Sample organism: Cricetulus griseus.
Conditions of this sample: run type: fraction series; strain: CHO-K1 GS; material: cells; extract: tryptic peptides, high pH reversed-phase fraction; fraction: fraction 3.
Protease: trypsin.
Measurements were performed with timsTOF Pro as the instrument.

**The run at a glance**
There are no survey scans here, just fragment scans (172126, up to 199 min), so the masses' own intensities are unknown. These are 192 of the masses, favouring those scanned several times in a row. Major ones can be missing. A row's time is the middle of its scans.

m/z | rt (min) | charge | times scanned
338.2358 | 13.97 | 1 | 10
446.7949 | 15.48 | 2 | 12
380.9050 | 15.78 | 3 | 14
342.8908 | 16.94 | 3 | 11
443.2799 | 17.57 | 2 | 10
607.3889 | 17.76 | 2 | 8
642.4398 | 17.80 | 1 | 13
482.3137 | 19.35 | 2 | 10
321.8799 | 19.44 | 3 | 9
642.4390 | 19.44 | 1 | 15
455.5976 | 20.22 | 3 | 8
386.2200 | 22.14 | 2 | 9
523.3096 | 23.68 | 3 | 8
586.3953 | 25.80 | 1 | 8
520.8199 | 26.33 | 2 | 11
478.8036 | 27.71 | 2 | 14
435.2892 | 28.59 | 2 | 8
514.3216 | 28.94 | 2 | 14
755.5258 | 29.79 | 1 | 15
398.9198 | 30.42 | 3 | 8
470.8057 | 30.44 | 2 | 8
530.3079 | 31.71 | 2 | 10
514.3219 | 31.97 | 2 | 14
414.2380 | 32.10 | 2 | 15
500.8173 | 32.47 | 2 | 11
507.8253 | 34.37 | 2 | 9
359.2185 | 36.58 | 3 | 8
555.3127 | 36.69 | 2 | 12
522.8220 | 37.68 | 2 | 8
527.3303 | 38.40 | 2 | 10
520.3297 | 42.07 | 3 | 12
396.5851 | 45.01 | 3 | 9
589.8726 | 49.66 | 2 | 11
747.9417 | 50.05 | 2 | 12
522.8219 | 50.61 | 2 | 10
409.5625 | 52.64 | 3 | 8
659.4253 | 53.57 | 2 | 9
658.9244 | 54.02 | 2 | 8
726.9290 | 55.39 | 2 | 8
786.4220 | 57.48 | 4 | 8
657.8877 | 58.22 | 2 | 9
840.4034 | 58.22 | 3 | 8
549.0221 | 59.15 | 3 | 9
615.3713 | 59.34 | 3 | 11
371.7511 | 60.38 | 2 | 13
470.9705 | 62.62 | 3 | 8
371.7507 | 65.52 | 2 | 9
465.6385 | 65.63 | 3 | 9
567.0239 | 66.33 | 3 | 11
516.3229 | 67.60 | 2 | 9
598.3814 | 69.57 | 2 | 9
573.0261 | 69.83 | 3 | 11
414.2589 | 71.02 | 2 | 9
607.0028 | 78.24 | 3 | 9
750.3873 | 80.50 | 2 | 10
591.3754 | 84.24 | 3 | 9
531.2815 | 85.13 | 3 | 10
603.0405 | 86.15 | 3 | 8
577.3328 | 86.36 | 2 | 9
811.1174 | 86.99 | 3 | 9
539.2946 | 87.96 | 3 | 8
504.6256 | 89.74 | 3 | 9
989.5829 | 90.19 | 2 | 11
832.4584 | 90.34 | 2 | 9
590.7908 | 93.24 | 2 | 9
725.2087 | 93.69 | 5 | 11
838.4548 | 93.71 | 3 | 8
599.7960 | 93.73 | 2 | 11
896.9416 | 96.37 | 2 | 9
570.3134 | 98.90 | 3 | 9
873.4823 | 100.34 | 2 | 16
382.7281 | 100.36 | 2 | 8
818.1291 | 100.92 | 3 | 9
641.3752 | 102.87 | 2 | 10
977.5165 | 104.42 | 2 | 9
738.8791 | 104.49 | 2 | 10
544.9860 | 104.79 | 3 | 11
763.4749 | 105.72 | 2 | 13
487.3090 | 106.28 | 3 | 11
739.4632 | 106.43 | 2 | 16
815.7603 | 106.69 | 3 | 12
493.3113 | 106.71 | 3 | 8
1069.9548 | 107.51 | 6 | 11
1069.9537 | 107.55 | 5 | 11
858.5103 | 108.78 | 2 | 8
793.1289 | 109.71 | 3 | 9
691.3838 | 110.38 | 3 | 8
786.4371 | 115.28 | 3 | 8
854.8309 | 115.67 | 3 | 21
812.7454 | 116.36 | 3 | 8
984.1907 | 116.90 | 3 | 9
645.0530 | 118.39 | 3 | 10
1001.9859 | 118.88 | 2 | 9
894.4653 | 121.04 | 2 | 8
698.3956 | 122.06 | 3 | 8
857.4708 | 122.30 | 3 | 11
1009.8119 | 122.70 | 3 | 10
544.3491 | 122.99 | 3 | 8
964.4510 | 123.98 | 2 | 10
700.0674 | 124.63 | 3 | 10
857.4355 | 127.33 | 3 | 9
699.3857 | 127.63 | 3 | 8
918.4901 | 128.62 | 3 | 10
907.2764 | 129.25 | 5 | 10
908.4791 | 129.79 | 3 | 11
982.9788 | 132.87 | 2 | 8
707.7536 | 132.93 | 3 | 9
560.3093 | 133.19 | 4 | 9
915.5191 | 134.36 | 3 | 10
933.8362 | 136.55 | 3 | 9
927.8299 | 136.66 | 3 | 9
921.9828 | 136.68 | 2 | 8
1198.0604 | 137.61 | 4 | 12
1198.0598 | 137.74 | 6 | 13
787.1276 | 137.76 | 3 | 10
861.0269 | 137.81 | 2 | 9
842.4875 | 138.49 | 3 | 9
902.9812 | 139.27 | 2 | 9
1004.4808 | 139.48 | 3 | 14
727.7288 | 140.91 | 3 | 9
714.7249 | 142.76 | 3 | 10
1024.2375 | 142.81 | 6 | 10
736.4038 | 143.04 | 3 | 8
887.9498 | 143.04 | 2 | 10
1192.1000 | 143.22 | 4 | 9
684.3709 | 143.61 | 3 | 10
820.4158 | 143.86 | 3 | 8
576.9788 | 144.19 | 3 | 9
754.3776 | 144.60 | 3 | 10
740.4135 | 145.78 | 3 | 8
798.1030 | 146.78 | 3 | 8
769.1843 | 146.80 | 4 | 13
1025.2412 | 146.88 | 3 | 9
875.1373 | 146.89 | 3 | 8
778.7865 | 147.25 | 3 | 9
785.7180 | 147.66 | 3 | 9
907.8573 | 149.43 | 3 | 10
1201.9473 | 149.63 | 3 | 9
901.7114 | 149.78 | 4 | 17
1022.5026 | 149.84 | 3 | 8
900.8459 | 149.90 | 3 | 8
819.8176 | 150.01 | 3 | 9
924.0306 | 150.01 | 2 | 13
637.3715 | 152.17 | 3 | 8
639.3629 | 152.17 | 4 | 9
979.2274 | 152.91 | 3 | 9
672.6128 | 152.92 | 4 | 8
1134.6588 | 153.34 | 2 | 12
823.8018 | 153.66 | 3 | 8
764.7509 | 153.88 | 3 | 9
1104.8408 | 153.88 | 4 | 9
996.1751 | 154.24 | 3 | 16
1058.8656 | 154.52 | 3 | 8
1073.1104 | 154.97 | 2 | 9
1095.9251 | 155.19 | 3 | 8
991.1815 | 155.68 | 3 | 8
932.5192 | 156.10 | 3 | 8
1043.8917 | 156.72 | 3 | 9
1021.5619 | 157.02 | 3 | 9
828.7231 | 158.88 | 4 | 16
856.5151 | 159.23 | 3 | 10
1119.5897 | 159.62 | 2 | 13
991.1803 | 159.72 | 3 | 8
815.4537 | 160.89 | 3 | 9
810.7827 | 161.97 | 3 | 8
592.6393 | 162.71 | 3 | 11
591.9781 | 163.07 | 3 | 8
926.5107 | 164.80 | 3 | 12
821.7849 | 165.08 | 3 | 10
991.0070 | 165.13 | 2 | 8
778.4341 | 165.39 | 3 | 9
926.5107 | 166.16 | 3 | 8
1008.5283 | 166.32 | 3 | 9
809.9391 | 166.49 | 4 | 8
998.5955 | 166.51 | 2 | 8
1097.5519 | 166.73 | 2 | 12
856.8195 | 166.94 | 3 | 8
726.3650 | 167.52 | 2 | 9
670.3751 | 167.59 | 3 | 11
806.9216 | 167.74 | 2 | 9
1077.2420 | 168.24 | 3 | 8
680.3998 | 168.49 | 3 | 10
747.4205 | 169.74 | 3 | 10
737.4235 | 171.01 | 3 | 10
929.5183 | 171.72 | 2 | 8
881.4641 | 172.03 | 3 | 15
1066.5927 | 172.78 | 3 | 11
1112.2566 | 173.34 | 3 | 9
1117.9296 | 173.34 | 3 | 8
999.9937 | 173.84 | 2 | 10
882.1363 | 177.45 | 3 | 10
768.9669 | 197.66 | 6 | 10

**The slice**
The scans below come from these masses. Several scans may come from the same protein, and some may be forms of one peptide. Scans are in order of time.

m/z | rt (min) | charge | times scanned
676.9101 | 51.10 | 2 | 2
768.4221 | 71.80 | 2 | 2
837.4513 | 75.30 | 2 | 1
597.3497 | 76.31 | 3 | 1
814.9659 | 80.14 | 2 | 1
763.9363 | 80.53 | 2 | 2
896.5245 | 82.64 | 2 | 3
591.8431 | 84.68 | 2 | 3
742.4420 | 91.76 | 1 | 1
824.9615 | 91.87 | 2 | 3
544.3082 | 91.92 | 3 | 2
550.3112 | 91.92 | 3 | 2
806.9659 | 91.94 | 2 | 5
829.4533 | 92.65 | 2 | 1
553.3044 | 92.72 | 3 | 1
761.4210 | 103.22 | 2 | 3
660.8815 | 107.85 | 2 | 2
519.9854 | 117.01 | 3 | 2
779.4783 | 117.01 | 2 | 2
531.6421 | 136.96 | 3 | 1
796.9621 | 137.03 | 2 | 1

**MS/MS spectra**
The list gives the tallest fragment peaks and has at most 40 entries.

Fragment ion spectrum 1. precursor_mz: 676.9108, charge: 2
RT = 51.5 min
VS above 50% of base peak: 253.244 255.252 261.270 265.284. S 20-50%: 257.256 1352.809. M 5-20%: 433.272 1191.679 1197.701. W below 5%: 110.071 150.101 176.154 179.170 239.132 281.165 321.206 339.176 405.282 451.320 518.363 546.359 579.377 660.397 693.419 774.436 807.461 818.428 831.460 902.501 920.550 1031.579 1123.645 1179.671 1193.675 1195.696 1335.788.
Likeliest peptide: [+304.2071]-QLNNGAK[+304.2071]
Conf.: probable
Labelled peaks: a1 at 405.282, b1 at 433.272, y1 at 451.320, a2 at 518.363, b2 at 546.359, y3 at 579.377, b3 at 660.397, y4 at 693.419, b4 at 774.436, y5 at 807.461, b5 at 831.460, b6 at 902.501, y6 at 920.550, precursor at 1352.809

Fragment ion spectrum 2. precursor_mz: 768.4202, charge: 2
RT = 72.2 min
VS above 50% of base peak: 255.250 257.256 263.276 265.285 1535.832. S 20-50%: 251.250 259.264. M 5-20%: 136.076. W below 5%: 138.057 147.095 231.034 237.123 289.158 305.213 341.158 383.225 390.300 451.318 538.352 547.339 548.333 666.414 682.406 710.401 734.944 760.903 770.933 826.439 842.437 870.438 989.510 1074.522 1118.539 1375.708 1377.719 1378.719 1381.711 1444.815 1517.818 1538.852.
Likeliest peptide: [+304.2071]-IEYC[+57.0215]QSK[+304.2071]
Conf.: probable
Labelled peaks: Y immonium at 136.076, intact tag at 305.213, a1 at 390.300, y1 at 451.318, y2 at 538.352, b2 at 547.339, y3 at 666.414, a3 at 682.406, b3 at 710.401, y4 at 826.439, a4 at 842.437, b4 at 870.438, y5 at 989.510, y6 at 1118.539, precursor at 1535.832

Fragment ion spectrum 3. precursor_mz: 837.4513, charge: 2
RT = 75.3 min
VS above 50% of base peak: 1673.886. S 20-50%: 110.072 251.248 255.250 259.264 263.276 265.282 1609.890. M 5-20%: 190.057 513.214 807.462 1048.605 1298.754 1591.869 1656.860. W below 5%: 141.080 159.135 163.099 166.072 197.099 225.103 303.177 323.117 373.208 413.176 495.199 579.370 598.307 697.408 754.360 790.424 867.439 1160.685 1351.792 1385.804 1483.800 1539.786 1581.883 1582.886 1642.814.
Against scan 1, the neutral mass is about 321.08 Da heavier. Shared peaks include that scan's y3 and y5. Shifted by that mass: that scan's b1 to 754.360 (b6 here), b2 to 867.439 (b7 here).
Likeliest peptide: [+42.0106]-M[+15.9949]VSHLQLNNGAK[+304.2071]
Conf.: confident
Labelled peaks: H immonium at 110.072, b1 at 190.057, b4-H2O at 495.199, b4 at 513.214, y3 at 579.370, b6 at 754.360, y5-NH3 at 790.424, y5 at 807.462, b7 at 867.439, y7 at 1048.605, y9 at 1298.754, y10 at 1385.804

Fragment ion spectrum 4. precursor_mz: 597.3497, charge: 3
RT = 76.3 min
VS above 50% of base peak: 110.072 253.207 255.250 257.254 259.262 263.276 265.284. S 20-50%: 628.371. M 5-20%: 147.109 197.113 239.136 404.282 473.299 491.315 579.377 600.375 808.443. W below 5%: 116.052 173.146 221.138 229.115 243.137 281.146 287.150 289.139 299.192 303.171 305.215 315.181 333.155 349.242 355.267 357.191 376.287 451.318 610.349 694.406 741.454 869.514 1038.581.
Likeliest peptide: [+304.2071]-VSHLQLNN[+0.9840]GAK[+304.2071]
Conf.: confident
Labelled peaks: H immonium at 110.072, intact tag at 305.215, a1 at 376.287, b1 at 404.282, y1 at 451.318, b2-H2O at 473.299, b2 at 491.315, y3 at 579.377, a3 at 600.375, b3 at 628.371, y4 at 694.406, b4 at 741.454, y5 at 808.443, b5 at 869.514

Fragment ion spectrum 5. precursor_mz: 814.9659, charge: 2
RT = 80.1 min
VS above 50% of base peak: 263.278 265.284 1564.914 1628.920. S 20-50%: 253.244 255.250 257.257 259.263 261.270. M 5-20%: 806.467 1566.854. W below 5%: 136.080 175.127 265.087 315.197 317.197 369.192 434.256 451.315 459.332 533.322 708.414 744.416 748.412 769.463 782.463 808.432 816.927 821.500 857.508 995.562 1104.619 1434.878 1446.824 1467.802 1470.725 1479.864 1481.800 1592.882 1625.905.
Likeliest peptide: [+304.2071]-EVGM[+15.9949]ALQEK[+304.2071]
Conf.: probable
Labelled peaks: b1 at 434.256, y1 at 451.315, b2 at 533.322, y3 at 708.414, b5-CH4SO at 744.416, b5 at 808.432, y4 at 821.500

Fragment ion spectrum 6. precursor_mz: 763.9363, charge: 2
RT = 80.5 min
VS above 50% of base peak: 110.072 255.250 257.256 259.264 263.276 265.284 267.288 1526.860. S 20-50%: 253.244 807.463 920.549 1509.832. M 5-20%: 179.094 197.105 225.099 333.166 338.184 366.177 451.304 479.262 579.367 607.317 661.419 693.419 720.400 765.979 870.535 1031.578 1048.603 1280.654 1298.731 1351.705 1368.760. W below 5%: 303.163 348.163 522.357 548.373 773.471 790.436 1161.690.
Compared with scan 3, the neutral mass is about 147.03 Da lighter. Shared peaks include that scan's y5, y7 and y9. Shifted by that mass: scan 3's b4 to 366.177 (b3 here), b6 to 607.317 (b5 here), b7 to 720.400 (b6 here).
Likeliest peptide: [+42.0106]-VSHLQLNNGAK[+304.2071]
Conf.: confident
Labelled peaks: H immonium at 110.072, a3 at 338.184, b3-H2O at 348.163, b3 at 366.177, b4 at 479.262, y2 at 522.357, b5 at 607.317, y4 at 693.419, b6 at 720.400, y5-NH3 at 790.436, y5 at 807.463, y6 at 920.549, y7-NH3 at 1031.578, y7 at 1048.603, y8 at 1161.690, y9 at 1298.731, y10-NH3 at 1368.760, precursor at 1526.860

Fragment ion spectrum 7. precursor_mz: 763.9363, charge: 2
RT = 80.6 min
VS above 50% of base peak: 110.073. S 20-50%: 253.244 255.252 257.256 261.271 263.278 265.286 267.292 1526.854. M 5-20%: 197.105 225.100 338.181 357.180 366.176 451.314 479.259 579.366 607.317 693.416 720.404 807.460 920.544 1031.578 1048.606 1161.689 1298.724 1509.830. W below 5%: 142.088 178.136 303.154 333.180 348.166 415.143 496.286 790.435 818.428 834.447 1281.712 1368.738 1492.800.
The same precursor as scan 6 and at about the same time. Shared peaks include that scan's b4, b5, b6, y4, y5, y6, y7 and y8.
Likeliest peptide: [+42.0106]-VSHLQLNNGAK[+304.2071]
Conf.: confident
Labelled peaks: H immonium at 110.073, b1 at 142.088, a3 at 338.181, b3-H2O at 348.166, b3 at 366.176, y1 at 451.314, b4 at 479.259, b5 at 607.317, y4 at 693.416, b6 at 720.404, y5-NH3 at 790.435, y5 at 807.460, b7 at 834.447, y6 at 920.544, y7-NH3 at 1031.578, y7 at 1048.606, y8 at 1161.689, y9-NH3 at 1281.712, y10-NH3 at 1368.738, precursor at 1526.854

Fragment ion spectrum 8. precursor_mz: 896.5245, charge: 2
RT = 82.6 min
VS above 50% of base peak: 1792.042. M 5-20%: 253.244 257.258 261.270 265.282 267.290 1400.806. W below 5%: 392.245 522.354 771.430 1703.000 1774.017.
Likeliest peptide: [+304.2071]-SPPGQVTEAVK[+304.2071]A
Conf.: probable
Labelled peaks: b1 at 392.245, y2 at 522.354, b5 at 771.430, y11 at 1400.806, b11 at 1703.000, precursor at 1792.042

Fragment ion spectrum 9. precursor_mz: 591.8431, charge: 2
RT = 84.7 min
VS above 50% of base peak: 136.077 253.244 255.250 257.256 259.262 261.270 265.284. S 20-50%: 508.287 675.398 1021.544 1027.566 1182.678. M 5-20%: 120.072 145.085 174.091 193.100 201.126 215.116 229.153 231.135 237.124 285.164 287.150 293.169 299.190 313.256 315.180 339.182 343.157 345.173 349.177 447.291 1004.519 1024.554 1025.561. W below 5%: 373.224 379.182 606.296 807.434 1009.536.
Likeliest peptide: [+304.2071]-AAIDIGYR
Conf.: probable
Labelled peaks: Y immonium at 136.077, b2 at 447.291, y4 at 508.287, y5-NH3 at 606.296, b4 at 675.398, y7 at 807.434, precursor at 1182.678

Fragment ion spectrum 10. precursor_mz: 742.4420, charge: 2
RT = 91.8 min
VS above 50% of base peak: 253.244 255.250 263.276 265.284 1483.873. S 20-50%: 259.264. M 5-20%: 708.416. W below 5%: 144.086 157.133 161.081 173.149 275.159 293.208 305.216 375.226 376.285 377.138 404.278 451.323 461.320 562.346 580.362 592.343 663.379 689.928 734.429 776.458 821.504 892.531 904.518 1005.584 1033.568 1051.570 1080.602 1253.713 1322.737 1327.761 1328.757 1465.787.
Against scan 5, the neutral mass is about 145.05 Da lighter. The peaks in common include that scan's y1, y3 and y4. Shifted by that mass: scan 5's b5 to 663.379 (b4 here).
Likeliest peptide: [+304.2071]-VGMALQEK[+304.2071]
Conf.: probable
Labelled peaks: intact tag at 305.216, a1 at 376.285, b1 at 404.278, y1 at 451.323, y2-H2O at 562.346, y2 at 580.362, b3 at 592.343, b4 at 663.379, y3 at 708.416, b5 at 776.458, y4 at 821.504, y5 at 892.531, b6 at 904.518, y6-H2O at 1005.584, b7 at 1033.568, y7 at 1080.602, precursor at 1483.873

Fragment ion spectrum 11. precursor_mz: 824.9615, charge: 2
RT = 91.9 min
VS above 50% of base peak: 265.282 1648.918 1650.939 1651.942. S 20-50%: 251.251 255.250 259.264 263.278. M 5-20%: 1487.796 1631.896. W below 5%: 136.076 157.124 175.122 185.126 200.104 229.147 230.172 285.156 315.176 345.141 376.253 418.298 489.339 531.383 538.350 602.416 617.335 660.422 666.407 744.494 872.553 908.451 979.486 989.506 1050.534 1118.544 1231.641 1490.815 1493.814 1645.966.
Relative to scan 2, the neutral mass is about 113.08 Da heavier. Shared peaks include that scan's y2, y3, y5 and y6. Shifted by that mass: that scan's b2 to 660.422 (b3 here).
Likeliest peptide: [+304.2071]-LIEYC[+57.0215]QSK[+304.2071]
Conf.: probable
Labelled peaks: Y immonium at 136.076, b1 at 418.298, b2 at 531.383, y2 at 538.350, b3 at 660.422, y3 at 666.407, y5 at 989.506, y6 at 1118.544, y7 at 1231.641, precursor at 1648.918

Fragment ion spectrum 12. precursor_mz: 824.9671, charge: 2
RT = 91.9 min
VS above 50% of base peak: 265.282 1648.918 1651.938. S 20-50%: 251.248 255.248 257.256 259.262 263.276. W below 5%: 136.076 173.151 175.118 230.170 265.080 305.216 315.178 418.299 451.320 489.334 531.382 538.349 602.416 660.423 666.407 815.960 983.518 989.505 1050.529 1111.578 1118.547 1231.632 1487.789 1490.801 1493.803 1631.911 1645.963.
The same precursor as scan 11 and at about the same time. The peaks in common include scan 11's b1, b2, b3, y2, y3, y5, y6 and y7.
Likeliest peptide: [+304.2071]-LIEYC[+57.0215]QSK[+304.2071]
Conf.: probable
Labelled peaks: Y immonium at 136.076, intact tag at 305.216, b1 at 418.299, y1 at 451.320, b2 at 531.382, y2 at 538.349, b3 at 660.423, y3 at 666.407, precursor-H2O^2+ at 815.960, b5 at 983.518, y5 at 989.505, b6 at 1111.578, y6 at 1118.547, y7 at 1231.632, precursor at 1648.918

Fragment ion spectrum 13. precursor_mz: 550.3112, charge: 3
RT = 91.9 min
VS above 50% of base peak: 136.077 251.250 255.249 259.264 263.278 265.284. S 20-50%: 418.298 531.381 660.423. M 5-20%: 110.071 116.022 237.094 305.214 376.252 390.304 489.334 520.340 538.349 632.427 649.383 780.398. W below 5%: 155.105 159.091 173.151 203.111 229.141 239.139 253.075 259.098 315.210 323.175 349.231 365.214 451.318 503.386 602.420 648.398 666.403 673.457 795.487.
The same neutral mass as scan 11, in a different charge state and at about the same time. Recurring here: that scan's b1, b2, b3, y2 and y3.
Likeliest peptide: [+304.2071]-LIEYC[+57.0215]QSK[+304.2071]
Conf.: confident
Labelled peaks: Y immonium at 136.077, intact tag at 305.214, a1 at 390.304, b1 at 418.298, y1 at 451.318, a2 at 503.386, y2-H2O at 520.340, b2 at 531.381, y2 at 538.349, a3 at 632.427, y3-H2O at 648.398, y3-NH3 at 649.383, b3 at 660.423, y3 at 666.403

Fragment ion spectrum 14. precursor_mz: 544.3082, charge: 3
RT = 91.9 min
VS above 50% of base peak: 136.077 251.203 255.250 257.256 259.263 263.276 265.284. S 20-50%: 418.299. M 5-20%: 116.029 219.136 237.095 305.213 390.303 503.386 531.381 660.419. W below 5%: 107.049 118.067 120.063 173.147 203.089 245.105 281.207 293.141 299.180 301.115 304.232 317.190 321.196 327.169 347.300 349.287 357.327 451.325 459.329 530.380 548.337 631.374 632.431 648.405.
Likeliest peptide: [+304.2071]-LIEYC[+57.0215]QS[-18.0106]K[+304.2071]
Conf.: possible
Labelled peaks: Y immonium at 136.077, intact tag at 305.213, a1 at 390.303, b1 at 418.299, y1 at 451.325, a2 at 503.386, b2 at 531.381, y3-NH3 at 631.374, a3 at 632.431, y3 at 648.405, b3 at 660.419

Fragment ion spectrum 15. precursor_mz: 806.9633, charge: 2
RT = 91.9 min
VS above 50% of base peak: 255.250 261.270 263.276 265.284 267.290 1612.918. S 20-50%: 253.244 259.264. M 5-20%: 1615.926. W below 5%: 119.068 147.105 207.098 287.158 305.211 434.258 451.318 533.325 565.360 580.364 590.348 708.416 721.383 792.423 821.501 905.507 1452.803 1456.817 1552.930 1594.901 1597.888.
Relative to scan 5, this peptide measures about 16.01 Da lighter. Shared peaks include scan 5's b1, b2, y1, y3 and y4. Moved by the same mass: scan 5's b5 to 792.423.
Likeliest peptide: [+304.2071]-EVGMALQEK[+304.2071]
Conf.: probable
Labelled peaks: b1 at 434.258, y1 at 451.318, b2 at 533.325, y2 at 580.364, b3 at 590.348, y3 at 708.416, b4 at 721.383, b5 at 792.423, y4 at 821.501, b6 at 905.507, precursor at 1612.918

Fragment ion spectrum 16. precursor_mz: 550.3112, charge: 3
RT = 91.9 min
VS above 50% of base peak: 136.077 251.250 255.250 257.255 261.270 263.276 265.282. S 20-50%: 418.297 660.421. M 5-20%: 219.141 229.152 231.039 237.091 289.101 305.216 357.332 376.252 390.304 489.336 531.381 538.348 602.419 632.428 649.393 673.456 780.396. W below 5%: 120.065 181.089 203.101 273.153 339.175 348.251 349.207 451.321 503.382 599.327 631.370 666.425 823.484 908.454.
Same precursor as scan 13 and at about the same time. The peaks in common include that scan's b1, b2, b3, y1 and y2.
Likeliest peptide: [+304.2071]-LIEYC[+57.0215]QSK[+304.2071]
Conf.: confident
Labelled peaks: Y immonium at 136.077, a1 at 390.304, b1 at 418.297, y1 at 451.321, a2 at 503.382, b2 at 531.381, y2 at 538.348, a3 at 632.428, b3 at 660.421, b4 at 823.484

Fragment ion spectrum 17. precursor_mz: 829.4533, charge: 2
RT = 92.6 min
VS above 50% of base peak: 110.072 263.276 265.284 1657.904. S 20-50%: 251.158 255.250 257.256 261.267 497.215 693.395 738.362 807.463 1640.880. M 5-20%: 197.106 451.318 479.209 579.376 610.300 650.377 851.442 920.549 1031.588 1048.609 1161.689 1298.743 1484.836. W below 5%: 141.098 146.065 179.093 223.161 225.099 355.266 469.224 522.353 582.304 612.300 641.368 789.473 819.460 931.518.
Against scan 3, this peptide measures about 16.00 Da lighter. Recurring here: scan 3's y3, y5, y7 and y9. Moved by the same mass: that scan's b4 to 497.215, b6 to 738.362, b7 to 851.442.
Likeliest peptide: [+42.0106]-MVSHLQLNNGAK[+304.2071]
Conf.: confident
Labelled peaks: H immonium at 110.072, a1 at 146.065, y1 at 451.318, a4 at 469.224, b4-H2O at 479.209, b4 at 497.215, y2 at 522.353, y3 at 579.376, a5 at 582.304, b5 at 610.300, y9-NH3^2+ at 641.368, y10^2+ at 693.395, b6 at 738.362, y5 at 807.463, b7 at 851.442, y6 at 920.549, y7-NH3 at 1031.588, y7 at 1048.609, y8 at 1161.689, y9 at 1298.743, y11 at 1484.836, precursor at 1657.904

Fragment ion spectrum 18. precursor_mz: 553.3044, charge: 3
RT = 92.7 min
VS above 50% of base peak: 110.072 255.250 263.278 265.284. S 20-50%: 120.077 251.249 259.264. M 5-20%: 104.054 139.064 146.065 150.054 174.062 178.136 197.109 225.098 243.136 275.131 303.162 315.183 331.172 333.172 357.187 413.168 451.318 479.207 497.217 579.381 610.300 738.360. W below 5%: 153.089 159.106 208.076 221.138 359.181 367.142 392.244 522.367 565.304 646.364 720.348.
Same neutral mass as scan 17, at another charge and at about the same time. The peaks in common include that scan's b4, b5, b6, y1 and y3.
Likeliest peptide: [+42.0106]-MVSHLQLNNGAK[+304.2071]
Conf.: confident
Labelled peaks: M immonium at 104.054, H immonium at 110.072, a1 at 146.065, y1 at 451.318, b4-H2O at 479.207, b4 at 497.217, y3 at 579.381, b5 at 610.300, b6-H2O at 720.348, b6 at 738.360

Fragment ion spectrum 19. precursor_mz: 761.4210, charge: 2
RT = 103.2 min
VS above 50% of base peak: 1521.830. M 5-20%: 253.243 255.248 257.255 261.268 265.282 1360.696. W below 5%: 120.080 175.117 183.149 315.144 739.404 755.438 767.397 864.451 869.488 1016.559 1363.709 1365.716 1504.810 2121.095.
Likeliest peptide: [+304.2071]-SNFNPLQIER
Conf.: probable
Labelled peaks: F immonium at 120.080, y1 at 175.117, a4 at 739.404, y6 at 755.438, b4 at 767.397, b5 at 864.451, y7 at 869.488, y8 at 1016.559, precursor at 1521.830

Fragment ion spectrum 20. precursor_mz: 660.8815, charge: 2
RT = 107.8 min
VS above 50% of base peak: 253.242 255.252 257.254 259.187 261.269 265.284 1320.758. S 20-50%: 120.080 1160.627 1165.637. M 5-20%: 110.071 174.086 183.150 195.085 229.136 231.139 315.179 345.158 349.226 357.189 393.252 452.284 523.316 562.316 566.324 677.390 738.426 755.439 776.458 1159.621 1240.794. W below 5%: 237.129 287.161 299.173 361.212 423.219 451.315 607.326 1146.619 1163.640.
Likeliest peptide: [+304.2071]-FNPLQIER
Conf.: possible
Labelled peaks: F immonium at 120.080, b1 at 452.284, b2 at 566.324, y6-NH3 at 738.426, y6 at 755.439, b4 at 776.458, precursor at 1320.758

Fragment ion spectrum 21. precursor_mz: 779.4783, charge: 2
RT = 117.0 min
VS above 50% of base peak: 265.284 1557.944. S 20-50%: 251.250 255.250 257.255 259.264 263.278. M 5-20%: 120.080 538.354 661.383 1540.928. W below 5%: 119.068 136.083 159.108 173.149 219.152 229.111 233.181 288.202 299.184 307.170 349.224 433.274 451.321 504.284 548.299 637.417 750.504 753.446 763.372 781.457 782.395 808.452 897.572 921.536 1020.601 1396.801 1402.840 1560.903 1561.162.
Likeliest peptide: [+304.2071]-QDLFIVSK[+304.2071]
Conf.: probable
Labelled peaks: F immonium at 120.080, b1 at 433.274, y1 at 451.321, y2 at 538.354, b2 at 548.299, y3 at 637.417, b3 at 661.383, y4 at 750.504, b4 at 808.452, y5 at 897.572, b5 at 921.536, b6 at 1020.601, precursor at 1557.944

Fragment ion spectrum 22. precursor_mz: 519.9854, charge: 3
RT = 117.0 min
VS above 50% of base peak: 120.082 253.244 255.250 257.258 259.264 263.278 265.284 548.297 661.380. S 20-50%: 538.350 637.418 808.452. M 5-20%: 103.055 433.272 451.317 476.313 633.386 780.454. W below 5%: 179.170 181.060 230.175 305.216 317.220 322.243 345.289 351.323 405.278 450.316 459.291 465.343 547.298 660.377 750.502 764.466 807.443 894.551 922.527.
Same neutral mass as scan 21, in a different charge state and at about the same time. Recurring here: scan 21's b1, b2, b3, b4, y1, y2, y3 and y4.
Likeliest peptide: [+304.2071]-QDLFIVSK[+304.2071]
Conf.: confident
Labelled peaks: F immonium at 120.082, intact tag at 305.216, a1 at 405.278, b1 at 433.272, y1 at 451.317, y2 at 538.350, b2 at 548.297, a3 at 633.386, y3 at 637.418, b3 at 661.380, y4 at 750.502, a4 at 780.454, b4 at 808.452

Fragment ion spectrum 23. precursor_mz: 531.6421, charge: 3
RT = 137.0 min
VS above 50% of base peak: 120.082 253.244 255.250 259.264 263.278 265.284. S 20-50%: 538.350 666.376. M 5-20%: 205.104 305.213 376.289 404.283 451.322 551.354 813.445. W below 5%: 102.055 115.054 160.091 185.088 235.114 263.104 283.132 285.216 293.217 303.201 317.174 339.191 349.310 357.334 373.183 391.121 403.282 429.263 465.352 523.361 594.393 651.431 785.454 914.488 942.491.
Likeliest peptide: [+304.2071]-VFDFELSK[+304.2071]
Conf.: confident
Labelled peaks: E immonium at 102.055, F immonium at 120.082, intact tag at 305.213, a1 at 376.289, b1 at 404.283, y1 at 451.322, a2 at 523.361, y2 at 538.350, b2 at 551.354, y3 at 651.431, b3 at 666.376, a4 at 785.454, b4 at 813.445, a5 at 914.488, b5 at 942.491

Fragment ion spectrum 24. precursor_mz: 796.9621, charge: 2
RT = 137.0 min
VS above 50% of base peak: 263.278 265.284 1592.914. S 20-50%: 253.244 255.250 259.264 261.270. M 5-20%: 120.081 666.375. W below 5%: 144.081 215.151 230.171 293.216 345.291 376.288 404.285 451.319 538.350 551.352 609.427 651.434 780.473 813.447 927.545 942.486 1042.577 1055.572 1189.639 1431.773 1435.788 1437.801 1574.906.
The same neutral mass as scan 23, in a different charge state and at about the same time. The peaks in common include that scan's b1, b2, b3, b4, b5, y1, y2 and y3.
Likeliest peptide: [+304.2071]-VFDFELSK[+304.2071]
Conf.: probable
Labelled peaks: F immonium at 120.081, a1 at 376.288, b1 at 404.285, y1 at 451.319, y2 at 538.350, b2 at 551.352, y3 at 651.434, b3 at 666.375, y4 at 780.473, b4 at 813.447, y5 at 927.545, b5 at 942.486, y6 at 1042.577, b6 at 1055.572, y7 at 1189.639, precursor at 1592.914

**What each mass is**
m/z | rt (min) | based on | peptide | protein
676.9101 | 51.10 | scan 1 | [+304.2071]-QLNNGAK[+304.2071] | Akr1b1
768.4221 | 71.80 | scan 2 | [+304.2071]-IEYC[+57.0215]QSK[+304.2071] | Akr1b1
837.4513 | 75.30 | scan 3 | [+42.0106]-M[+15.9949]VSHLQLNNGAK[+304.2071] | Akr1b1
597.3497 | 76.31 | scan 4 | [+304.2071]-VSHLQLNN[+0.9840]GAK[+304.2071] | Akr1b1
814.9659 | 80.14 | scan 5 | [+304.2071]-EVGM[+15.9949]ALQEK[+304.2071] | Akr1b1
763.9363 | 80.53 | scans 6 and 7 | [+42.0106]-VSHLQLNNGAK[+304.2071] | Akr1b1
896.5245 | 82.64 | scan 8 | [+304.2071]-SPPGQVTEAVK[+304.2071]A | Akr1b1
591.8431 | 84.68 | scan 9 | [+304.2071]-AAIDIGYR | Akr1b1
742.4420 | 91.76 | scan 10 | [+304.2071]-VGMALQEK[+304.2071] | Akr1b1
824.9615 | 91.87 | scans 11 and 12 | [+304.2071]-LIEYC[+57.0215]QSK[+304.2071] | Akr1b1
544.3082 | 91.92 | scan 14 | [+304.2071]-LIEYC[+57.0215]QS[-18.0106]K[+304.2071] (only a guess) | Akr1b1, if the peptide is right
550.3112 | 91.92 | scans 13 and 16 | [+304.2071]-LIEYC[+57.0215]QSK[+304.2071] | Akr1b1
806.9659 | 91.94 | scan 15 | [+304.2071]-EVGMALQEK[+304.2071] | Akr1b1
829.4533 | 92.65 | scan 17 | [+42.0106]-MVSHLQLNNGAK[+304.2071] | Akr1b1
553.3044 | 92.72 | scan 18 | [+42.0106]-MVSHLQLNNGAK[+304.2071] | Akr1b1
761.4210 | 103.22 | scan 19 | [+304.2071]-SNFNPLQIER | Akr1b1
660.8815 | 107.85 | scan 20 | [+304.2071]-FNPLQIER (only a guess) | Akr1b1, if the peptide is right
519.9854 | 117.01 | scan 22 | [+304.2071]-QDLFIVSK[+304.2071] | Akr1b1
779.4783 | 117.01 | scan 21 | [+304.2071]-QDLFIVSK[+304.2071] | Akr1b1
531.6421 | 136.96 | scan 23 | [+304.2071]-VFDFELSK[+304.2071] | Akr1b1
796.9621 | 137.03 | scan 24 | [+304.2071]-VFDFELSK[+304.2071] | Akr1b1

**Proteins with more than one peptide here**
- Scans 1, 2, 3, 4, 5, 6, 7, 8, 9, 10, 11, 12, 13, 15, 16, 17, 18, 19, 21, 22, 23 and 24: 12 peptides of aldose reductase (Akr1b1, G3HH30). These scans cover residues 1-12, 23-41, 54-62, 71-78, 160-169, 196-203 and 276-283 of its 316 residues. Scans 14 and 20 may belong here too.